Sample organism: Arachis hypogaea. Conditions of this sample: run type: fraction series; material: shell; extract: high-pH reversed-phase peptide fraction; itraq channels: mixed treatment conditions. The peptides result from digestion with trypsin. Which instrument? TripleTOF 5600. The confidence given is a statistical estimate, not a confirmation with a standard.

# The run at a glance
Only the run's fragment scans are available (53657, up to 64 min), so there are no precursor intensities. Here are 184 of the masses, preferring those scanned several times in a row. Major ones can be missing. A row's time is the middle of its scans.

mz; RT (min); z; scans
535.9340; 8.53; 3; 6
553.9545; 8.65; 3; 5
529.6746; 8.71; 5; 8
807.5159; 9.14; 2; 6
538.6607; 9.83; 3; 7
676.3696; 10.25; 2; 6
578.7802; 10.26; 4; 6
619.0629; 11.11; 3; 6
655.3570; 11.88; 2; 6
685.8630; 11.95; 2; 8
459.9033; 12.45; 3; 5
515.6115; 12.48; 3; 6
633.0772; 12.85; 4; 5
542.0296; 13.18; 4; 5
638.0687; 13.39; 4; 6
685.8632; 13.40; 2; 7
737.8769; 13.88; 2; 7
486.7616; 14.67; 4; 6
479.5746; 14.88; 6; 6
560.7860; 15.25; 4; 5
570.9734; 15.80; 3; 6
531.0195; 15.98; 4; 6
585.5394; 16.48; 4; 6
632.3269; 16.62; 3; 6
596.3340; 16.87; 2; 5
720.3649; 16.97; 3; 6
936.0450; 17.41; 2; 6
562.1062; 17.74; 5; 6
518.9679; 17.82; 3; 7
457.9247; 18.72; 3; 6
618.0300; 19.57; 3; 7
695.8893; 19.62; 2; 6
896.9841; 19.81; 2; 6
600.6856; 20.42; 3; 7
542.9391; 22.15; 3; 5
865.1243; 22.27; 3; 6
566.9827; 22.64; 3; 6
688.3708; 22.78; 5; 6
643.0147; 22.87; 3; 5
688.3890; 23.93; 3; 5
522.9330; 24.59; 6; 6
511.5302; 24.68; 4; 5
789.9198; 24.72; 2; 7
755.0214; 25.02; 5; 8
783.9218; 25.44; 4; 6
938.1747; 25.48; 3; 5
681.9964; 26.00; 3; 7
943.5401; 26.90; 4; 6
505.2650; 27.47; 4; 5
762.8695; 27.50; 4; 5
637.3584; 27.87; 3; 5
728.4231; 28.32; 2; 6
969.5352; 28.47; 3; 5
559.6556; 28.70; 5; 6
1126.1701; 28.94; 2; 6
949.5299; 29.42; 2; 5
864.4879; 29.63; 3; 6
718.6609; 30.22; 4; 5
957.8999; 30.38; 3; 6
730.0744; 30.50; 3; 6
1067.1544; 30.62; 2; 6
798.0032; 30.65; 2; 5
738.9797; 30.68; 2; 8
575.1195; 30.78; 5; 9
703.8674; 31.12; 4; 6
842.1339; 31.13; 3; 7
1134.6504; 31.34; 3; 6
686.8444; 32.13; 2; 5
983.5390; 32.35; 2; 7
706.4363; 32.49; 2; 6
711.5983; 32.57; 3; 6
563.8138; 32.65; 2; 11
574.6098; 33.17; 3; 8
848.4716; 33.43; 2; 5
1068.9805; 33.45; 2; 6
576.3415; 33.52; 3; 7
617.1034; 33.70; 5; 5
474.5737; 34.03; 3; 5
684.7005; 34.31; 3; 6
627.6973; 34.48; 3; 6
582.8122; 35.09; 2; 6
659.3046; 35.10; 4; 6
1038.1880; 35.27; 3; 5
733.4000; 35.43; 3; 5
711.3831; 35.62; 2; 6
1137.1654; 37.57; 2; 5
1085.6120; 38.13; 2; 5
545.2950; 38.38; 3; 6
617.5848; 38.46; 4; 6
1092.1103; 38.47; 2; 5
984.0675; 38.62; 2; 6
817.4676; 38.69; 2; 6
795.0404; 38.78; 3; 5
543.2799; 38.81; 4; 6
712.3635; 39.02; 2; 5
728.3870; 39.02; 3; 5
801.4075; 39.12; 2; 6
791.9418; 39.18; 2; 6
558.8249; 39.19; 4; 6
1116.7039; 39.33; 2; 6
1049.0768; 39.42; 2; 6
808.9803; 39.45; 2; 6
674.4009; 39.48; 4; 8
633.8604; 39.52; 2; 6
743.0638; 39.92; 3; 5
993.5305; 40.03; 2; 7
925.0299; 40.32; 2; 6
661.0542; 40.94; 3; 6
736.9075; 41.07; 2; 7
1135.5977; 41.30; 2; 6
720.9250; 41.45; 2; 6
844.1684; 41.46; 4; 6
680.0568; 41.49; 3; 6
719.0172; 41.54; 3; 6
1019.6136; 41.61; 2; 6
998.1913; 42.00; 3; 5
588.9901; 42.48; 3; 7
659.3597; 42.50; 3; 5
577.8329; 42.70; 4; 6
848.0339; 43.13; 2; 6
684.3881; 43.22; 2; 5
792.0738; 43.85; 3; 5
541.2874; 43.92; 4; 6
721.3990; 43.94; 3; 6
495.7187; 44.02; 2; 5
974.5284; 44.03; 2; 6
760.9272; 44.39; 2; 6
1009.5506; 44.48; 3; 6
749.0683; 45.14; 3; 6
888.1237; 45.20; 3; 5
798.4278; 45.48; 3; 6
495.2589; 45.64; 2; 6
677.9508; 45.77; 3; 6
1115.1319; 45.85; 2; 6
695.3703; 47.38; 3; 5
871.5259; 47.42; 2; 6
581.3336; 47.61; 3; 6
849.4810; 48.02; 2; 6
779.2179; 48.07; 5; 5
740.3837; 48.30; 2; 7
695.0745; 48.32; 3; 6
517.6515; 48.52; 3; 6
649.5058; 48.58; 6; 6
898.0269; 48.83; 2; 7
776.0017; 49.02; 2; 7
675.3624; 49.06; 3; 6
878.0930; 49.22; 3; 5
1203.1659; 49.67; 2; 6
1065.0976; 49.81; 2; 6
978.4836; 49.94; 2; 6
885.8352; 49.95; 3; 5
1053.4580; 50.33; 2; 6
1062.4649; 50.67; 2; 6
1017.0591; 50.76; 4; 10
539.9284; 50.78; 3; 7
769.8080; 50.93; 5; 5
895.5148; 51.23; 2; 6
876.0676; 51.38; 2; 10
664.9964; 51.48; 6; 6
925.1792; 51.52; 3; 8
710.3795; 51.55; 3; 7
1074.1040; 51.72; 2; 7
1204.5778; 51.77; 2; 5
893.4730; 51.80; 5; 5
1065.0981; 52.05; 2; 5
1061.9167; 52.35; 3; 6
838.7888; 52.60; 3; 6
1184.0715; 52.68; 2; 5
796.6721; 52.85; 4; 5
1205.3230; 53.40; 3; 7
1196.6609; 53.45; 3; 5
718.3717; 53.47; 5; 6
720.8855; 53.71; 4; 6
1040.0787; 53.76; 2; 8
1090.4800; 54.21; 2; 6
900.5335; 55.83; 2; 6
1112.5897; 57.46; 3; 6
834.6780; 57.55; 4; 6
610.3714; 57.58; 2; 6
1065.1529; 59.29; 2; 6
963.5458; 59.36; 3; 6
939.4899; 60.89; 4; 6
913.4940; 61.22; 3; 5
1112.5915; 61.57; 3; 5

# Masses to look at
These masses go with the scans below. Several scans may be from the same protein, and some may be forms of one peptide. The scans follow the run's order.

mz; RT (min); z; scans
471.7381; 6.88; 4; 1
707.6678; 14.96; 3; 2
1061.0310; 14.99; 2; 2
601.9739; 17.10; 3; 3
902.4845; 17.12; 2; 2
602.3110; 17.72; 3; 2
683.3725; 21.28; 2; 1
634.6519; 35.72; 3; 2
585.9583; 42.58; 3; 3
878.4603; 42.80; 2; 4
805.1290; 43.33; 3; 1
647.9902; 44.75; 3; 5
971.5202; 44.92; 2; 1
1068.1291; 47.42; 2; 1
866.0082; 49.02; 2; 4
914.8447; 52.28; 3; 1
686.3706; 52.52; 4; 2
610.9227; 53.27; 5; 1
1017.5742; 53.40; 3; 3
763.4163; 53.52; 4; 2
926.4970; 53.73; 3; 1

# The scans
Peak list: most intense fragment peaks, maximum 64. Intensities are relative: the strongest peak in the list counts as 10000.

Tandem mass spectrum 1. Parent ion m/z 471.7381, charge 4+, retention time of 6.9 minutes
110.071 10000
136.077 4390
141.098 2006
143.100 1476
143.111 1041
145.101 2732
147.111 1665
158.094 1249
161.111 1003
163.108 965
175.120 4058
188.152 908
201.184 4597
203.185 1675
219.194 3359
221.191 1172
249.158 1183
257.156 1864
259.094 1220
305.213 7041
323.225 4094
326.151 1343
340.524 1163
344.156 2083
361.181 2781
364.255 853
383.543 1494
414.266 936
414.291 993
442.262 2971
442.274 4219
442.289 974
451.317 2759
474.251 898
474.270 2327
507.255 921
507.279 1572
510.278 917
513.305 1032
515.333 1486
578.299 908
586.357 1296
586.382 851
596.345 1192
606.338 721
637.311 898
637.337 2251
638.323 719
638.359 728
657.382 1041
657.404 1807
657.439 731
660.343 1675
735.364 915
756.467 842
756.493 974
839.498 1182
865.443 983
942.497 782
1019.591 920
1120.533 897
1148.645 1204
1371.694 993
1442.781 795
Best candidate: [iTRAQ8plex]-HAIDFMEEFVWR 90%
Source protein: Aminotransferase-like plant mobile domain-containing protein (DS421_19g644330, A0A6B9V8G4)
Fragment matches: 110.07 imm. H; 158.09 y1-NH3; 175.12 y1; 257.16 b2++; 305.21 intact tag; 442.27 b1; 510.28 b6++; 513.31 b2

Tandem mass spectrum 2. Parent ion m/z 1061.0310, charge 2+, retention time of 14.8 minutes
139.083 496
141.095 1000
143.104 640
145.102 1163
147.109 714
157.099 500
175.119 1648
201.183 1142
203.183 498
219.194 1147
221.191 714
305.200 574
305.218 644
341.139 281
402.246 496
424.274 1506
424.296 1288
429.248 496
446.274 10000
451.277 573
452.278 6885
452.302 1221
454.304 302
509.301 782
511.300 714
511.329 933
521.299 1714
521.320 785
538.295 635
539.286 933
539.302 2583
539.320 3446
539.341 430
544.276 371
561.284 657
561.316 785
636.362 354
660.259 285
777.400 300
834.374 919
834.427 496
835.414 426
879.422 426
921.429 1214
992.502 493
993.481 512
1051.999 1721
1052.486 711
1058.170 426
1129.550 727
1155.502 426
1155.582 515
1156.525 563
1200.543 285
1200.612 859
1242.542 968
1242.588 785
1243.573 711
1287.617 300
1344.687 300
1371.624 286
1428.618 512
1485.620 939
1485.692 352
Best candidate: [iTRAQ8plex]-FSPGGESYASGSEDGTIR 99%
Source protein: Serine-threonine kinase receptor-associated protein (Ahy_A01g000403, A0A444WXJ6)
Fragment matches: 175.12 y1; 429.25 y4-NH3; 446.27 y4; 452.28 b1; 521.30 b2-H2O; 539.32 b2; 544.28 y5-NH3; 636.36 b3; 921.43 y9; 1052.00 p-H2O++; 1052.49 p-NH3++; 1129.55 b8; 1242.54 y12; 1287.62 b10; 1371.62 y13; 1428.62 y14; 1485.62 y15

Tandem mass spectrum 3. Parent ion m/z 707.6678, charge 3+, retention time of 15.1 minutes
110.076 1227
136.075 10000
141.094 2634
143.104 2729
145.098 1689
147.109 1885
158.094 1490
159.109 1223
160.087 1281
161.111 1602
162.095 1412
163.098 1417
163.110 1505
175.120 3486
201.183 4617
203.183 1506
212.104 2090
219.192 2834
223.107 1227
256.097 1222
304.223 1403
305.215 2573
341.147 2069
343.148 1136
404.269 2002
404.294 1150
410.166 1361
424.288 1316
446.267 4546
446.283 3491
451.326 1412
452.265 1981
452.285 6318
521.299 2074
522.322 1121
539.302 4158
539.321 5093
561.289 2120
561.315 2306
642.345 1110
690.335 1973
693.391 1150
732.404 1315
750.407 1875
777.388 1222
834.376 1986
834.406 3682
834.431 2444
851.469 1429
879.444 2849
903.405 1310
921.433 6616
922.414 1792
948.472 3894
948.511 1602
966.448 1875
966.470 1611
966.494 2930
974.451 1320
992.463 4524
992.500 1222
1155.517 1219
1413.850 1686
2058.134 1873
The same neutral mass as scan 2, at another charge and at about the same time. Shared peaks include scan 2's b1, b2, y1, y4 and y9.
Best candidate: [iTRAQ8plex]-FSPGGESYASGSEDGTIR 99%
Source protein: Serine-threonine kinase receptor-associated protein (Ahy_A01g000403, A0A444WXJ6)
Fragment matches: 136.08 imm. Y; 158.09 y1-NH3; 175.12 y1; 212.10 PGG internal; 305.22 intact tag; 341.15 PGGE internal; 424.29 a1; 446.27 y4; 452.29 b1; 521.30 b2-H2O; 539.32 b2; 561.29 y5; 690.34 y6; 693.39 b4; 732.40 b5-H2O; 750.41 b5; 777.39 y7; 834.41 y8; 879.44 b6; 903.41 y9-H2O; 921.43 y9; 948.47 b7-H2O; 966.49 b7; 974.45 y10-H2O; 992.46 y10; 1155.52 y11

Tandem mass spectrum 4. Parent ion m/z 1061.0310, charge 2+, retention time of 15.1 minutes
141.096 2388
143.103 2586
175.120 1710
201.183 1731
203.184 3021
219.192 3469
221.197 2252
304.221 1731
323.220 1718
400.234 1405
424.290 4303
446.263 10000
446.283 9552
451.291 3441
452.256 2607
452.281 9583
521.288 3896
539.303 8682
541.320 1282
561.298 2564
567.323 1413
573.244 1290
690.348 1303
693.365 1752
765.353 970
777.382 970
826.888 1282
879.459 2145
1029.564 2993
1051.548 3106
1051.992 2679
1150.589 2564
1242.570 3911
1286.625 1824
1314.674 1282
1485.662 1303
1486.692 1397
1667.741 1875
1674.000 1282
The same precursor as scan 2 and at about the same time. The peaks in common include scan 2's b1, y1, y4 and y12.
Best candidate: [iTRAQ8plex]-FSPGGESYASGSEDGTIR 90%
Source protein: Serine-threonine kinase receptor-associated protein (Ahy_A01g000403, A0A444WXJ6)
Fragment matches: 175.12 y1; 424.29 a1; 446.28 y4; 452.28 b1; 561.30 y5; 690.35 y6; 777.38 y7; 879.46 b6; 1051.99 p-H2O++; 1242.57 y12; 1485.66 y15

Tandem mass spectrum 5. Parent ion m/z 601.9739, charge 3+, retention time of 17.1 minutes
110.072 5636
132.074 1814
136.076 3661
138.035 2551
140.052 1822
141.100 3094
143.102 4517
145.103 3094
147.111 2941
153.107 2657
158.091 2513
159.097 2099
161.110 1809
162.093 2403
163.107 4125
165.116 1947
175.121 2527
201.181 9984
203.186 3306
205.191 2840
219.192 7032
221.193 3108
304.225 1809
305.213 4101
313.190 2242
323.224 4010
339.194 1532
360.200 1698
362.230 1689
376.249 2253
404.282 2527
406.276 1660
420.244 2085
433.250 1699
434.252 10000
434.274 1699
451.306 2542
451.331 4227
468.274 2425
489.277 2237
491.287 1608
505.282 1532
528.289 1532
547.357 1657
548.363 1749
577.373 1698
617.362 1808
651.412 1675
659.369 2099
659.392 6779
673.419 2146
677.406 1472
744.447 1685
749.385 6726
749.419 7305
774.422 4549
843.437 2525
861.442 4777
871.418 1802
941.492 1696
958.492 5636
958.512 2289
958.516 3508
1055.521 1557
Best candidate: [iTRAQ8plex]-ELSDPPSDGISNLR 99%
Source protein: Mitotic checkpoint protein (Ahy_B09g100011, A0A444XVH5)
Fragment matches: 158.09 y1-NH3; 175.12 y1; 305.21 intact tag; 434.25 b1; 489.28 y4; 659.39 y6; 749.39 b4; 774.42 y7; 843.44 y8-H2O; 861.44 y8; 958.49 y9

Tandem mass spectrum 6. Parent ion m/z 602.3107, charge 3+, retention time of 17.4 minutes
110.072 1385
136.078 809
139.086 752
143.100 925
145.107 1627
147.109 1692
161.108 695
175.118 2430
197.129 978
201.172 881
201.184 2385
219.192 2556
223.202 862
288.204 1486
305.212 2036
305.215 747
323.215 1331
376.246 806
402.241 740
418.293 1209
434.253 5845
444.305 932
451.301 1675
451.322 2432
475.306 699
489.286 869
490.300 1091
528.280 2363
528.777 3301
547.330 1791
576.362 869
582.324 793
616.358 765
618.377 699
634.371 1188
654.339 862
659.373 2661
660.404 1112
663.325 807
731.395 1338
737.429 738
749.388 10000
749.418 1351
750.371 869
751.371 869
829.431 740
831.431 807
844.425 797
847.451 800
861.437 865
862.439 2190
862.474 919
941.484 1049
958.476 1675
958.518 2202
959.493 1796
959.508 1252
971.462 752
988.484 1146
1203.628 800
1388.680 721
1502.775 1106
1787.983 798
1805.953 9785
Best candidate: [iTRAQ8plex]-ELSDPPSDGISNLR with an M+1 precursor 80%
Source protein: Mitotic checkpoint protein (Ahy_B09g100011, A0A444XVH5), if the peptide is right
Fragment matches: 175.12 y1; 288.20 y2; 305.21 intact tag; 402.24 y3; 434.25 b1; 489.29 y4; 528.28 y10++; 528.78 y10++ isotope; 547.33 b2; 616.36 b3-H2O; 634.37 b3; 659.37 y6; 731.40 b4-H2O; 749.39 b4; 844.43 y8-NH3; 861.44 y8; 862.44 y8 isotope; 941.48 y9-NH3; 958.48 y9

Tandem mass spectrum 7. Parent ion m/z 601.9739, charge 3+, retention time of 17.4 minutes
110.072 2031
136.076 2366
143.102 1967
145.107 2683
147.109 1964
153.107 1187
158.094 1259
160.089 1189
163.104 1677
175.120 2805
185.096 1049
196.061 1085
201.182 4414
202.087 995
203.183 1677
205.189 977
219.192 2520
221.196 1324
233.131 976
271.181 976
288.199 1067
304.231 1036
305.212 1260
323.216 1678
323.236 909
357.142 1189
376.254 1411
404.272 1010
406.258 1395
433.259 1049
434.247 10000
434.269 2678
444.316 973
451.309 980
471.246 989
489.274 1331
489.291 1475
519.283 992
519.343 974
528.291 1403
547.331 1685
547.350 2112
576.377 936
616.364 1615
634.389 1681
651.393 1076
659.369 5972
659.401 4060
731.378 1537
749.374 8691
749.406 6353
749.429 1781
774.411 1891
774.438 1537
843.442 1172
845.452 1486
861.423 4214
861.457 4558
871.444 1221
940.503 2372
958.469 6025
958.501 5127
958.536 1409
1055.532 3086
Same precursor as scan 5 and at about the same time. Shared peaks include that scan's b1, y1, y4, y7, y8 and y9.
Best candidate: [iTRAQ8plex]-ELSDPPSDGISNLR 99%
Source protein: Mitotic checkpoint protein (Ahy_B09g100011, A0A444XVH5)
Fragment matches: 158.09 y1-NH3; 175.12 y1; 271.18 y2-NH3; 288.20 y2; 305.21 intact tag; 406.26 a1; 434.25 b1; 471.25 y9-NH3++; 489.27 y4; 519.34 a2; 547.33 b2; 616.36 b3-H2O; 731.38 b4-H2O; 749.41 b4; 774.41 y7; 843.44 y8-H2O; 861.46 y8; 940.50 y9-H2O; 958.50 y9; 1055.53 y10

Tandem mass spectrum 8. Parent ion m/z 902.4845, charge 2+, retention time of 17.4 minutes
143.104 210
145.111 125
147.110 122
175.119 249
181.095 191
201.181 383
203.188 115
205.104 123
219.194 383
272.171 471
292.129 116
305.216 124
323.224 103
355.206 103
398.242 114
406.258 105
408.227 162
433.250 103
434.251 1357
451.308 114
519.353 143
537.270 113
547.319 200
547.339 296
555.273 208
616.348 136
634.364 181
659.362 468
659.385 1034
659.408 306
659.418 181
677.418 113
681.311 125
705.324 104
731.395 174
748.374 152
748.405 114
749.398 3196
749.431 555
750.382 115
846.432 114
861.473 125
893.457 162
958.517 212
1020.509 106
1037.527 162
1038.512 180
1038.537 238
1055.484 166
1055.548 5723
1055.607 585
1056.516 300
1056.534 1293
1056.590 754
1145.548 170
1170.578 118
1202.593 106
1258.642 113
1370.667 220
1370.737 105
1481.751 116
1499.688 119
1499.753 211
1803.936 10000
Same neutral mass as scan 5, in a different charge state and at about the same time. Recurring here: scan 5's b1, b4, y1 and y6.
Best candidate: [iTRAQ8plex]-ELSDPPSDGISNLR 99%
Source protein: Mitotic checkpoint protein (Ahy_B09g100011, A0A444XVH5)
Fragment matches: 175.12 y1; 406.26 a1; 434.25 b1; 519.35 a2; 547.34 b2; 634.36 b3; 659.39 y6; 731.40 b4-H2O; 749.40 b4; 893.46 p-H2O++; 1037.53 y10-H2O; 1038.51 y10-NH3; 1055.55 y10; 1145.55 b8; 1170.58 y11; 1202.59 b9; 1370.67 y13; 1803.94 p

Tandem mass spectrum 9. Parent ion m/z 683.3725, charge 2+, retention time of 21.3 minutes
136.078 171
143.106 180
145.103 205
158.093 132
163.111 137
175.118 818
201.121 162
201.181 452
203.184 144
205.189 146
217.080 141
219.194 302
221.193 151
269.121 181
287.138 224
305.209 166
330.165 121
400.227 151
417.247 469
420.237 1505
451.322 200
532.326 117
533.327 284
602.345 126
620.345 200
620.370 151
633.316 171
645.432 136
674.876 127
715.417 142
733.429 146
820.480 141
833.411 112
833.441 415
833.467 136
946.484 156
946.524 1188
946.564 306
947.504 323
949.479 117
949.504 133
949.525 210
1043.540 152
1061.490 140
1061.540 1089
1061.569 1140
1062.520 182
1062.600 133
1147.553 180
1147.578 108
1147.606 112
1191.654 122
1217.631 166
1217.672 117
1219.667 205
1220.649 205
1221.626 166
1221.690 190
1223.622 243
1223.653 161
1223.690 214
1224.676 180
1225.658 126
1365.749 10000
Best candidate: [iTRAQ8plex]-DLSISELER 99%
Source protein: Glutamate dehydrogenase (Ahy_B01g053515, A0A445ARZ8)
Fragment matches: 158.09 y1-NH3; 175.12 y1; 287.14 y2-NH3; 330.17 ISE internal; 400.23 y3-NH3; 417.25 y3; 420.24 b1; 533.33 b2; 602.35 b3-H2O; 620.35 b3; 633.32 y5; 674.88 p-NH3++; 715.42 b4-H2O; 733.43 b4; 820.48 b5; 833.44 y7; 946.52 y8; 949.50 b6; 1062.60 b7; 1191.65 b8; 1365.75 p

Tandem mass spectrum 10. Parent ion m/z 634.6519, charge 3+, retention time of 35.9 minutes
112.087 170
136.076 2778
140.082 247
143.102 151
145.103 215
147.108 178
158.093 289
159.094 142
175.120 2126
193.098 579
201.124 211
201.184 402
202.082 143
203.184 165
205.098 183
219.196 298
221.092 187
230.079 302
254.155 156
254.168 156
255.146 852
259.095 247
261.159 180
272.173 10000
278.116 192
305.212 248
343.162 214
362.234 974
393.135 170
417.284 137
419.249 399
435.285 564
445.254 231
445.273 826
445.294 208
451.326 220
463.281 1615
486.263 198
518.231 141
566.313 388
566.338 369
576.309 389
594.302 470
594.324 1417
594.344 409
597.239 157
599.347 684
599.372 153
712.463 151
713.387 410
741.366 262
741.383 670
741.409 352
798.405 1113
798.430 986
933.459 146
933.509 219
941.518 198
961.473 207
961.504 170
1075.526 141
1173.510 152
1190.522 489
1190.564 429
Best candidate: [iTRAQ8plex]-GTMFGYNDLIVDPR 99%
Source protein: 3-deoxy-8-phosphooctulonate synthase (Ahy_A04g017877, A0A445DCB5)
Fragment matches: 112.09 imm. R-NH3; 136.08 imm. Y; 158.09 y1-NH3; 175.12 y1; 193.10 GY-CO internal; 202.08 ND-CO internal; 205.10 FG internal; 221.09 GY internal; 230.08 ND internal; 255.15 y2-NH3; 272.17 y2; 278.12 YN internal; 305.21 intact tag; 343.16 NDL internal; 362.23 b1; 435.29 a2; 445.27 b2-H2O; 463.28 b2; 486.26 y4; 566.34 a3; 576.31 b3-H2O; 594.32 b3; 599.35 y5; 741.38 b4; 798.41 b5; 941.52 y8; 961.47 b6; 1075.53 b7; 1173.51 b8-NH3; 1190.56 b8

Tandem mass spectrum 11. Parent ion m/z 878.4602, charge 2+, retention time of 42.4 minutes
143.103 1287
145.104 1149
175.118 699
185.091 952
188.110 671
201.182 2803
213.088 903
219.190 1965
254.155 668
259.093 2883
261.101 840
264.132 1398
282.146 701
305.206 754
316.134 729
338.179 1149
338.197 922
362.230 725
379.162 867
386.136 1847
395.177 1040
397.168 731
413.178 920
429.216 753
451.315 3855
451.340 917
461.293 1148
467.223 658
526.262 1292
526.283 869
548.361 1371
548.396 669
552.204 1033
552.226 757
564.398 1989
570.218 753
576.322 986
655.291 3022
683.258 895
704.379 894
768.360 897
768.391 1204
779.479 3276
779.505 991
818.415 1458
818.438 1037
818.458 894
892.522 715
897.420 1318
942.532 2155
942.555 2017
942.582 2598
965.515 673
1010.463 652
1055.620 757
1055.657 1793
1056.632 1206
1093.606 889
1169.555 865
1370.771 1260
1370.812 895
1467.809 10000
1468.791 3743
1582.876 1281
Best candidate: [Acetyl]-MDPPSMLYSQLK[iTRAQ8plex] 99%
Source protein: 3-deoxy-8-phosphooctulonate synthase (Ahy_A04g017877, A0A445DCB5)
Fragment matches: 264.13 PPS-H2O internal; 282.15 PPS internal; 316.13 PSM internal; 379.16 YSQ internal; 386.14 b3; 397.17 DPPS internal; 429.22 PSML internal; 451.32 y1; 552.20 b5-H2O; 564.40 y2; 570.22 b5; 683.26 b6-H2O; 779.51 y4; 942.56 y5; 1055.66 y6; 1370.77 y9; 1467.81 y10

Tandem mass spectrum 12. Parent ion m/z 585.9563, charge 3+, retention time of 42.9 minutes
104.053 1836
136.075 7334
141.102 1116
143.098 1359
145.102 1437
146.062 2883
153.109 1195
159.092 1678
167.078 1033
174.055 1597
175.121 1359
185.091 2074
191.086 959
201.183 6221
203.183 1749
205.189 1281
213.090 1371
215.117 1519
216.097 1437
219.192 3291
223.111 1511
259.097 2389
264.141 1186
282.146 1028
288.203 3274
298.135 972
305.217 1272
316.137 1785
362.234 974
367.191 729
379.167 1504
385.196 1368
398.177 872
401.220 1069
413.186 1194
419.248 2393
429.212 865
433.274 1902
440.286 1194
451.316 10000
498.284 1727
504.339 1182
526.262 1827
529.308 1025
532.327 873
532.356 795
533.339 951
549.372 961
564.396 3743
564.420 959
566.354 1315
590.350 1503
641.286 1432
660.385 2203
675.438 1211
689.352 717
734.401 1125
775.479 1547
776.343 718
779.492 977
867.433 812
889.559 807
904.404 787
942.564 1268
Same neutral mass as scan 11, at another charge. The peaks in common include scan 11's y1, y2, y4 and y5.
Best candidate: [Acetyl]-MDPPSMLYSQLK[iTRAQ8plex] 90%
Source protein: 3-deoxy-8-phosphooctulonate synthase (Ahy_A04g017877, A0A445DCB5)
Fragment matches: 104.05 imm. M; 136.08 imm. Y; 146.06 a1; 282.15 PPS internal; 413.19 PPSM internal; 429.21 PSML internal; 451.32 y1; 564.40 y2; 675.44 y3-NH3; 734.40 y10++; 779.49 y4; 942.56 y5

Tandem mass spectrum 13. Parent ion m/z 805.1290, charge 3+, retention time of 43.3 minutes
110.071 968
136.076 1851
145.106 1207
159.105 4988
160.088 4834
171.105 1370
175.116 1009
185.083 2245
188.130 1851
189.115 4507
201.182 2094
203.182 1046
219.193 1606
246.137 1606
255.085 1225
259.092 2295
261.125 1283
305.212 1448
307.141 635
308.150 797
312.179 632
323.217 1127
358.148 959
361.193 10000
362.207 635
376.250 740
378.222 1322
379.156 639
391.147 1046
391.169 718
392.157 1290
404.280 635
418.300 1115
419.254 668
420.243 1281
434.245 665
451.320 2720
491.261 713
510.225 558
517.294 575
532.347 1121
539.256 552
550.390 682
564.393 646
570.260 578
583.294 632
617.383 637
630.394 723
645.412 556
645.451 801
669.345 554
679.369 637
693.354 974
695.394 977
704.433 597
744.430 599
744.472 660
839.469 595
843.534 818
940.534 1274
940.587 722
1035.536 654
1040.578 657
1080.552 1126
Best candidate: unknown

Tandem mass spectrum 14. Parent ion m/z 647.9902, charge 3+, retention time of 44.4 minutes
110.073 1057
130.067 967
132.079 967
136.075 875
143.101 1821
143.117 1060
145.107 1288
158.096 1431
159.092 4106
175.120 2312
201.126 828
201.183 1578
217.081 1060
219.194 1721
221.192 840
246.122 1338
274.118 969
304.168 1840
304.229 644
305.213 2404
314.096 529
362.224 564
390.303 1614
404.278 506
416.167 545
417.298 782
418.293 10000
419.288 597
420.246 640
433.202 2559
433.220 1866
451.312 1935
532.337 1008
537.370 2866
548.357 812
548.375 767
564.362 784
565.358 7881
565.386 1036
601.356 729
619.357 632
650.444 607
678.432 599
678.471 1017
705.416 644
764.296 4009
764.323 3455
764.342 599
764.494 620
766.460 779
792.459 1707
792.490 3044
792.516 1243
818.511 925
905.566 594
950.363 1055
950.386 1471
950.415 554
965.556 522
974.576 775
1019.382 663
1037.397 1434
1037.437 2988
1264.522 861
Best candidate: [iTRAQ8plex]-LFIGGISWDTDEER 99%
Source protein: RRM domain-containing protein (Ahy_A01g004637, A0A445EWP2)
Fragment matches: 159.09 imm. W; 175.12 y1; 217.08 DT internal; 246.12 SW-CO internal; 274.12 SW internal; 390.30 a1; 416.17 y3-NH3; 418.29 b1; 433.20 y3; 537.37 a2; 565.36 b2; 650.44 a3; 678.43 b3; 764.30 y6; 764.49 a5; 792.49 b5; 905.57 b6; 950.39 y7; 974.58 b7-H2O; 1019.38 y8-H2O; 1037.40 y8; 1264.52 y11

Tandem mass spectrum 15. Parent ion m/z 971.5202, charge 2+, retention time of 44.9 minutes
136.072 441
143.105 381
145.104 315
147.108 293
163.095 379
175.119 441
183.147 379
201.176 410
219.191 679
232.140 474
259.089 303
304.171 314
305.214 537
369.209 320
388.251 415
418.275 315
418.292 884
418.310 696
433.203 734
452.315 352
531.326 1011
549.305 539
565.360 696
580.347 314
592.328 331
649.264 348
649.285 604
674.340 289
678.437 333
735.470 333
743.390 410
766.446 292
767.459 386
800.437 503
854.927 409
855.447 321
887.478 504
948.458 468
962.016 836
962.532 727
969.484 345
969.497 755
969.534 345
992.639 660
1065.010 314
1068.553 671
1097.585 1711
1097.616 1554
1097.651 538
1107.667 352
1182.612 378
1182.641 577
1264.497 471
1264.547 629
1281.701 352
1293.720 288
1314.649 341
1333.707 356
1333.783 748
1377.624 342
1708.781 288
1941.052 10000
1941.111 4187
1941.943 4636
The same neutral mass as scan 14, in a different charge state. Shared peaks include scan 14's b1, b2, b3, y1, y3 and y11.
Best candidate: [iTRAQ8plex]-LFIGGISWDTDEER 90%
Source protein: RRM domain-containing protein (Ahy_A01g004637, A0A445EWP2)
Fragment matches: 175.12 y1; 305.21 intact tag; 418.29 b1; 433.20 y3; 565.36 b2; 649.29 y5; 678.44 b3; 735.47 b4; 1264.55 y11; 1293.72 b9; 1377.62 y12

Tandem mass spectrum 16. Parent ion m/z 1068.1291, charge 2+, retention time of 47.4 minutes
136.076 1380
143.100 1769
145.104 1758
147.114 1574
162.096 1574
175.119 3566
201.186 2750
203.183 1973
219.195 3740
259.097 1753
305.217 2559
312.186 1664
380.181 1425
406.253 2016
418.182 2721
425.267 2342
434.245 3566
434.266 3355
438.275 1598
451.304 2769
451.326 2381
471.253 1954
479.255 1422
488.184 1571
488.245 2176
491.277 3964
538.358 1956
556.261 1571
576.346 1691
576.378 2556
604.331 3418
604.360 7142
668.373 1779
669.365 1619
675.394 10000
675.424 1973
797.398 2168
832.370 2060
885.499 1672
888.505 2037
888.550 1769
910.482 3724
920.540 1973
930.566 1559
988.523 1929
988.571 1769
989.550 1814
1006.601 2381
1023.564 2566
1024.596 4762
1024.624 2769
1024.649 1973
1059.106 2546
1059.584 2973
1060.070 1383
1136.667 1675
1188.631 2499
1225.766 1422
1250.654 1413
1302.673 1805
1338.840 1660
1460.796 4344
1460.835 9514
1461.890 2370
Best candidate: [iTRAQ8plex]-EGLAPINLIIENELHR 99%
Source protein: Branched-chain-amino-acid aminotransferase (Ahy_B05g079749, A0A444ZAT6)
Fragment matches: 175.12 y1; 305.22 intact tag; 312.19 y2; 406.25 a1; 425.27 y3; 434.27 b1; 438.28 PINL internal; 491.28 b2; 576.38 a3; 604.36 b3; 675.39 b4; 797.40 y6; 910.48 y7; 1023.56 y8; 1059.11 p-H2O++; 1059.58 p-NH3++; 1136.67 y9; 1225.77 b9; 1338.84 b10; 1460.84 y12

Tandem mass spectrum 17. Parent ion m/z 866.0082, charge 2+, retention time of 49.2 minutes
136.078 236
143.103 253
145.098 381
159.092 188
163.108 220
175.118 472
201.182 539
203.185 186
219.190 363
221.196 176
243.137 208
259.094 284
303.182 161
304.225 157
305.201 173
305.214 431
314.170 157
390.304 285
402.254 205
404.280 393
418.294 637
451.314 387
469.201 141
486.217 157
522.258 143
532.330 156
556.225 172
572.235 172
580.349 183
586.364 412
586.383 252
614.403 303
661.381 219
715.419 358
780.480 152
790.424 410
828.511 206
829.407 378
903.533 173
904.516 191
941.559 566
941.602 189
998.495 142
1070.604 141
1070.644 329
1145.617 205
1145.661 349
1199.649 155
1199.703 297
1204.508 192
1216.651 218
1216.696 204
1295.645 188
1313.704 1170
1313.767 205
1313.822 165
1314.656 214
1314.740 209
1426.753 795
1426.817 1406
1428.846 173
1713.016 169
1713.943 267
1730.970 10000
Best candidate: [iTRAQ8plex]-INEELLEALVQR 99%
Source protein: J domain-containing protein (Ahy_B06g082310, A0A444YN63)
Fragment matches: 175.12 y1; 303.18 y2; 314.17 LEA internal; 390.30 a1; 418.29 b1; 486.22 NEEL internal; 532.33 b2; 586.36 y5; 661.38 b3; 715.42 y6; 790.42 b4; 941.56 y8; 1070.60 y9; 1145.62 b7; 1199.65 y10; 1216.65 b8; 1313.70 y11; 1428.85 b10

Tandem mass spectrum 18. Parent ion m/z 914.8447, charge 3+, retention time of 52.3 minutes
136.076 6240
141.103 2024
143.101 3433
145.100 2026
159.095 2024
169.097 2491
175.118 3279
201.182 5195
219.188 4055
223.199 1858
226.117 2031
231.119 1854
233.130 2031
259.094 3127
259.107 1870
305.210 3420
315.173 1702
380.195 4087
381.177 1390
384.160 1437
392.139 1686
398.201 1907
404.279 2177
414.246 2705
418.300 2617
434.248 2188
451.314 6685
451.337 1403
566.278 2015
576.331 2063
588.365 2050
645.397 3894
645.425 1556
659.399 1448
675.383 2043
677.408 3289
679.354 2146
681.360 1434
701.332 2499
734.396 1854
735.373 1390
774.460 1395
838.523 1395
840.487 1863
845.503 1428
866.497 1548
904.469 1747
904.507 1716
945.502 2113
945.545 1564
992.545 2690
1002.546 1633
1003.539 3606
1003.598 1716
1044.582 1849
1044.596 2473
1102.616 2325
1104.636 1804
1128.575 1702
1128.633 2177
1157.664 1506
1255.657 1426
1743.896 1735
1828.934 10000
Best candidate: [iTRAQ8plex]-EAATGLGVVYATEALFAEHGK[iTRAQ8plex] 90%
Source protein: Glutamate dehydrogenase (Ahy_B01g053515, A0A445ARZ8)
Fragment matches: 136.08 imm. Y; 305.21 intact tag; 414.25 y5-H2O++; 434.25 b1; 451.31 y1; 576.33 b3; 645.40 y3; 734.40 b5; 904.51 b7; 992.55 y6

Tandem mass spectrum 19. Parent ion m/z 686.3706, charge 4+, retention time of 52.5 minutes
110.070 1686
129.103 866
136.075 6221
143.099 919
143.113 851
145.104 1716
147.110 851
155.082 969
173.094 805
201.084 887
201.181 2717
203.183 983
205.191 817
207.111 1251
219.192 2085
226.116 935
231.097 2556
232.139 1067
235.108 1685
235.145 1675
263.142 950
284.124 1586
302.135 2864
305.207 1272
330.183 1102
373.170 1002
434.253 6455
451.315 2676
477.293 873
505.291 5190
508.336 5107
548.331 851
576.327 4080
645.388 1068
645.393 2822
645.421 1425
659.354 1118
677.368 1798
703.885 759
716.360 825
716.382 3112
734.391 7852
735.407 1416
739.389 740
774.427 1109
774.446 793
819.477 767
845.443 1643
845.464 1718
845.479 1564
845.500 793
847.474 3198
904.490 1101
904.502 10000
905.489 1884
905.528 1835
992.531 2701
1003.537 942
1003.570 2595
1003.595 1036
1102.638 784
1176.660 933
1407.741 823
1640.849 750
The same neutral mass as scan 18, in a different charge state and at about the same time. Shared peaks include scan 18's b1, b3, b5, b7, y1, y3 and y6.
Best candidate: [iTRAQ8plex]-EAATGLGVVYATEALFAEHGK[iTRAQ8plex] 99%
Source protein: Glutamate dehydrogenase (Ahy_B01g053515, A0A445ARZ8)
Fragment matches: 110.07 imm. H; 136.08 imm. Y; 201.08 EA internal; 207.11 YA-CO internal; 231.10 TE internal; 235.11 YA internal; 284.12 ATE-H2O internal; 302.14 ATE internal; 373.17 ATEA internal; 434.25 b1; 451.32 y1; 477.29 a2; 505.29 b2; 508.34 y2; 548.33 a3; 576.33 b3; 645.39 y3; 659.35 b4-H2O; 677.37 b4; 703.89 y10++; 716.38 b5-H2O; 734.39 b5; 739.39 y11++; 774.45 y4; 819.48 a6; 845.48 y5; 847.47 b6; 904.50 b7; 992.53 y6; 1003.57 b8; 1102.64 b9; 1176.66 y8; 1640.85 y12

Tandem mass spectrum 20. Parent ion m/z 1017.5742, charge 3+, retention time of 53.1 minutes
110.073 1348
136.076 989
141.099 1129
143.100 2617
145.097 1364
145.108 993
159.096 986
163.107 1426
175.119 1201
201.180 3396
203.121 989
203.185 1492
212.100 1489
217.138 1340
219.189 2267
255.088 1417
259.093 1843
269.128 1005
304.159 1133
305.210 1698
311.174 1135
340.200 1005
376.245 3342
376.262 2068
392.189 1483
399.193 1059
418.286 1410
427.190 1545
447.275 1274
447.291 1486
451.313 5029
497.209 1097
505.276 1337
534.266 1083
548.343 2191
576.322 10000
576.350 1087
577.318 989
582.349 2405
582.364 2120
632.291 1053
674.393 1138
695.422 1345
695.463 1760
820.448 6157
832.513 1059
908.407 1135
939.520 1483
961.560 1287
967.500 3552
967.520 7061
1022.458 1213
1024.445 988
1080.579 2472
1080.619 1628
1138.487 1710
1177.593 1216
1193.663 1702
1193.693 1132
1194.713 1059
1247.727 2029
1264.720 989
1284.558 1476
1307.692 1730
Best candidate: [iTRAQ8plex]-AAEPFFLLAGPNVIESEEHIMK[iTRAQ8plex] 99%
Source protein: 3-deoxy-8-phosphooctulonate synthase (Ahy_A04g017877, A0A445DCB5)
Fragment matches: 110.07 imm. H; 311.17 PNV internal; 376.25 b1; 447.29 b2; 451.31 y1; 548.34 a3; 576.32 b3; 582.36 y2; 820.45 b5; 832.51 y4; 961.56 y5; 967.52 b6; 1080.62 b7; 1193.69 b8; 1264.72 b9

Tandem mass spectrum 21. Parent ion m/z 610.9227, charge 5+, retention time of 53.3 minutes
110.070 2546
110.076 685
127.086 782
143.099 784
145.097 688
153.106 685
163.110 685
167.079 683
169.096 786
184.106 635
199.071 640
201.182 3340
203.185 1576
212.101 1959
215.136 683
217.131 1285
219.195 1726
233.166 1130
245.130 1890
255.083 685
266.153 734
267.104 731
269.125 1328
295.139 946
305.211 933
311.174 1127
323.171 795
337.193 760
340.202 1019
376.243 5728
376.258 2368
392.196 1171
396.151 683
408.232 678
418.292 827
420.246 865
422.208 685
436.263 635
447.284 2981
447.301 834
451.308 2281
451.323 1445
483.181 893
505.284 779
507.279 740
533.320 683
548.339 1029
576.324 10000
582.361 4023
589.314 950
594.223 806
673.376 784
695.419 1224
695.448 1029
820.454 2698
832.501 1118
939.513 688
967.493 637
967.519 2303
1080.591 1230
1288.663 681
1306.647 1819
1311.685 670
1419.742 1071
The same neutral mass as scan 20, in a different charge state and at about the same time. Recurring here: scan 20's b1, b2, b3, b5, b6, y1, y2 and y4.
Best candidate: [iTRAQ8plex]-AAEPFFLLAGPNVIESEEHIMK[iTRAQ8plex] 99%
Source protein: 3-deoxy-8-phosphooctulonate synthase (Ahy_A04g017877, A0A445DCB5)
Fragment matches: 110.07 imm. H; 184.11 PN-CO internal; 212.10 PN internal; 217.13 PF-CO internal; 245.13 PF internal; 269.13 GPN internal; 305.21 intact tag; 376.24 b1; 392.20 PFF internal; 396.15 EEH internal; 447.28 b2; 451.32 y1; 483.18 SEEH internal; 505.28 PFFL internal; 548.34 a3; 576.32 b3; 582.36 y2; 589.31 y7++; 673.38 b4; 695.45 y3; 820.45 b5; 832.50 y4; 967.52 b6; 1080.59 b7; 1288.66 y8-H2O; 1306.65 y8; 1419.74 y9

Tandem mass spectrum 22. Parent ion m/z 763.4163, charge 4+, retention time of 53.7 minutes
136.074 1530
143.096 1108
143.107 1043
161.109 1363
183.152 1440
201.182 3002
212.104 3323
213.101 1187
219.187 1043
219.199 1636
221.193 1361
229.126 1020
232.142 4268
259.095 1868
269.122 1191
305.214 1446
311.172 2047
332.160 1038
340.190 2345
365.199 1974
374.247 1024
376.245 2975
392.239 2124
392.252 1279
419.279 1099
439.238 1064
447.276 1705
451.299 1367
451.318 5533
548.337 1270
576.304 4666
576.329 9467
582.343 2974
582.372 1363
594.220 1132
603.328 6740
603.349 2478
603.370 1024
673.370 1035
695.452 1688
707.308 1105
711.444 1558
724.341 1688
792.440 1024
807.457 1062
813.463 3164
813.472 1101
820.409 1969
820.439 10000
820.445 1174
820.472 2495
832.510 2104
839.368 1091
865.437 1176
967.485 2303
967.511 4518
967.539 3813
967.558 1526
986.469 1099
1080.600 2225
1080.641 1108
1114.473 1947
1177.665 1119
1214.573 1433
The same neutral mass as scan 21, at another charge and at about the same time. The peaks in common include that scan's b3, b4, b5, b6, b7, y1, y3 and y4.
Best candidate: [iTRAQ8plex]-AAEPFFLLAGPNVIESEEHIMK[iTRAQ8plex] 90%
Source protein: 3-deoxy-8-phosphooctulonate synthase (Ahy_A04g017877, A0A445DCB5)
Fragment matches: 269.12 GPN internal; 305.21 intact tag; 311.17 PNV internal; 376.25 b1; 451.32 y1; 548.34 a3; 576.33 b3; 673.37 b4; 695.45 y3; 820.45 b5; 832.51 y4; 967.51 b6; 1080.60 b7

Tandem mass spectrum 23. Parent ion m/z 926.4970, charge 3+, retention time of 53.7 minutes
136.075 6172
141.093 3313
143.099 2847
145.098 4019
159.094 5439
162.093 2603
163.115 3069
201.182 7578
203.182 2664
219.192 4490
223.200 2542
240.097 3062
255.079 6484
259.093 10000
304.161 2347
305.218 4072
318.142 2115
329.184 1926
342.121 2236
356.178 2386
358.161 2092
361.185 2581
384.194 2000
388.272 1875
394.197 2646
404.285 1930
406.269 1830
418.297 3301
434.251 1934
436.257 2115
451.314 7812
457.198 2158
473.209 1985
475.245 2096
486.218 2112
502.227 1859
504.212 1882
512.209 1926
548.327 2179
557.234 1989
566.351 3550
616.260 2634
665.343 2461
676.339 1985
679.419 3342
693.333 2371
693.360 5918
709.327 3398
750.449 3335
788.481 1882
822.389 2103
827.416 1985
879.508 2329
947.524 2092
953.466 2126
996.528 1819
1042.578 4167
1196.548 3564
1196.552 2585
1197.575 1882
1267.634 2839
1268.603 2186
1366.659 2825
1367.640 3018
Best candidate: [iTRAQ8plex]-MQEPYNEAVQQLYEALDK[iTRAQ8plex] 99%
Source protein: GST C-terminal domain-containing protein (Ahy_B04g070758, A0A444ZJ26)
Fragment matches: 136.08 imm. Y; 436.26 b1; 451.31 y1; 504.21 EPYN internal; 548.33 y2-H2O; 566.35 y2; 676.34 b3-NH3; 679.42 y3; 693.36 b3; 879.51 y5; 953.47 b5; 1042.58 y6; 1196.55 b7; 1366.66 b9

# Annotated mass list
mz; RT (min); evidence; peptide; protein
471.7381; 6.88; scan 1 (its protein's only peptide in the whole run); [iTRAQ8plex]-HAIDFMEEFVWR; Aminotransferase-like plant mobile domain-containing protein (A0A6B9V8G4) (rests on one peptide)
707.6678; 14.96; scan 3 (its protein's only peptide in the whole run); [iTRAQ8plex]-FSPGGESYASGSEDGTIR; Serine-threonine kinase receptor-associated protein (A0A444WXJ6) (rests on one peptide)
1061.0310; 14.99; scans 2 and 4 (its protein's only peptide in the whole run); [iTRAQ8plex]-FSPGGESYASGSEDGTIR; Serine-threonine kinase receptor-associated protein (A0A444WXJ6) (rests on one peptide)
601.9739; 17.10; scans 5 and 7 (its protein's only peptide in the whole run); [iTRAQ8plex]-ELSDPPSDGISNLR; Mitotic checkpoint protein (A0A444XVH5) (rests on one peptide)
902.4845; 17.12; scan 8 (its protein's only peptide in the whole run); [iTRAQ8plex]-ELSDPPSDGISNLR; Mitotic checkpoint protein (A0A444XVH5) (rests on one peptide)
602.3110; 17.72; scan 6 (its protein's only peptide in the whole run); [iTRAQ8plex]-ELSDPPSDGISNLR with an M+1 precursor (uncertain); Mitotic checkpoint protein (A0A444XVH5), if the peptide is right (rests on one peptide)
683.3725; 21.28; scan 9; [iTRAQ8plex]-DLSISELER; Glutamate dehydrogenase (A0A445ARZ8)
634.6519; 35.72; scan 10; [iTRAQ8plex]-GTMFGYNDLIVDPR; 3-deoxy-8-phosphooctulonate synthase (A0A445DCB5)
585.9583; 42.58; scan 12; [Acetyl]-MDPPSMLYSQLK[iTRAQ8plex]; 3-deoxy-8-phosphooctulonate synthase (A0A445DCB5)
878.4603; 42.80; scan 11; [Acetyl]-MDPPSMLYSQLK[iTRAQ8plex]; 3-deoxy-8-phosphooctulonate synthase (A0A445DCB5)
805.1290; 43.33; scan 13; unknown; -
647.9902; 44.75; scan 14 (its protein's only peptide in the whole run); [iTRAQ8plex]-LFIGGISWDTDEER; RRM domain-containing protein (A0A445EWP2) (rests on one peptide)
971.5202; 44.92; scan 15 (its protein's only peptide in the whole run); [iTRAQ8plex]-LFIGGISWDTDEER; RRM domain-containing protein (A0A445EWP2) (rests on one peptide)
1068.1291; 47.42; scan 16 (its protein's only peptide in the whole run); [iTRAQ8plex]-EGLAPINLIIENELHR; Branched-chain-amino-acid aminotransferase (A0A444ZAT6) (rests on one peptide)
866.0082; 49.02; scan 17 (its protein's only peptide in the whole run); [iTRAQ8plex]-INEELLEALVQR; J domain-containing protein (A0A444YN63) (rests on one peptide)
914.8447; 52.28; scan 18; [iTRAQ8plex]-EAATGLGVVYATEALFAEHGK[iTRAQ8plex]; Glutamate dehydrogenase (A0A445ARZ8)
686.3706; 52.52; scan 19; [iTRAQ8plex]-EAATGLGVVYATEALFAEHGK[iTRAQ8plex]; Glutamate dehydrogenase (A0A445ARZ8)
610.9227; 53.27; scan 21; [iTRAQ8plex]-AAEPFFLLAGPNVIESEEHIMK[iTRAQ8plex]; 3-deoxy-8-phosphooctulonate synthase (A0A445DCB5)
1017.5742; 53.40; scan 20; [iTRAQ8plex]-AAEPFFLLAGPNVIESEEHIMK[iTRAQ8plex]; 3-deoxy-8-phosphooctulonate synthase (A0A445DCB5)
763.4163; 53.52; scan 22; [iTRAQ8plex]-AAEPFFLLAGPNVIESEEHIMK[iTRAQ8plex]; 3-deoxy-8-phosphooctulonate synthase (A0A445DCB5)
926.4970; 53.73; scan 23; [iTRAQ8plex]-MQEPYNEAVQQLYEALDK[iTRAQ8plex]; GST C-terminal domain-containing protein (A0A444ZJ26)

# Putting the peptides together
- Scans 9, 18 and 19: 2 peptides of Glutamate dehydrogenase (Ahy_B01g053515, A0A445ARZ8). These scans cover residues 111-119 and 182-202 of its 411 residues.
- Scans 10, 11, 12, 20, 21 and 22: 3 peptides of 3-deoxy-8-phosphooctulonate synthase (Ahy_A04g017877, A0A445DCB5). These scans cover residues 1-34 and 167-180 of its 290 residues.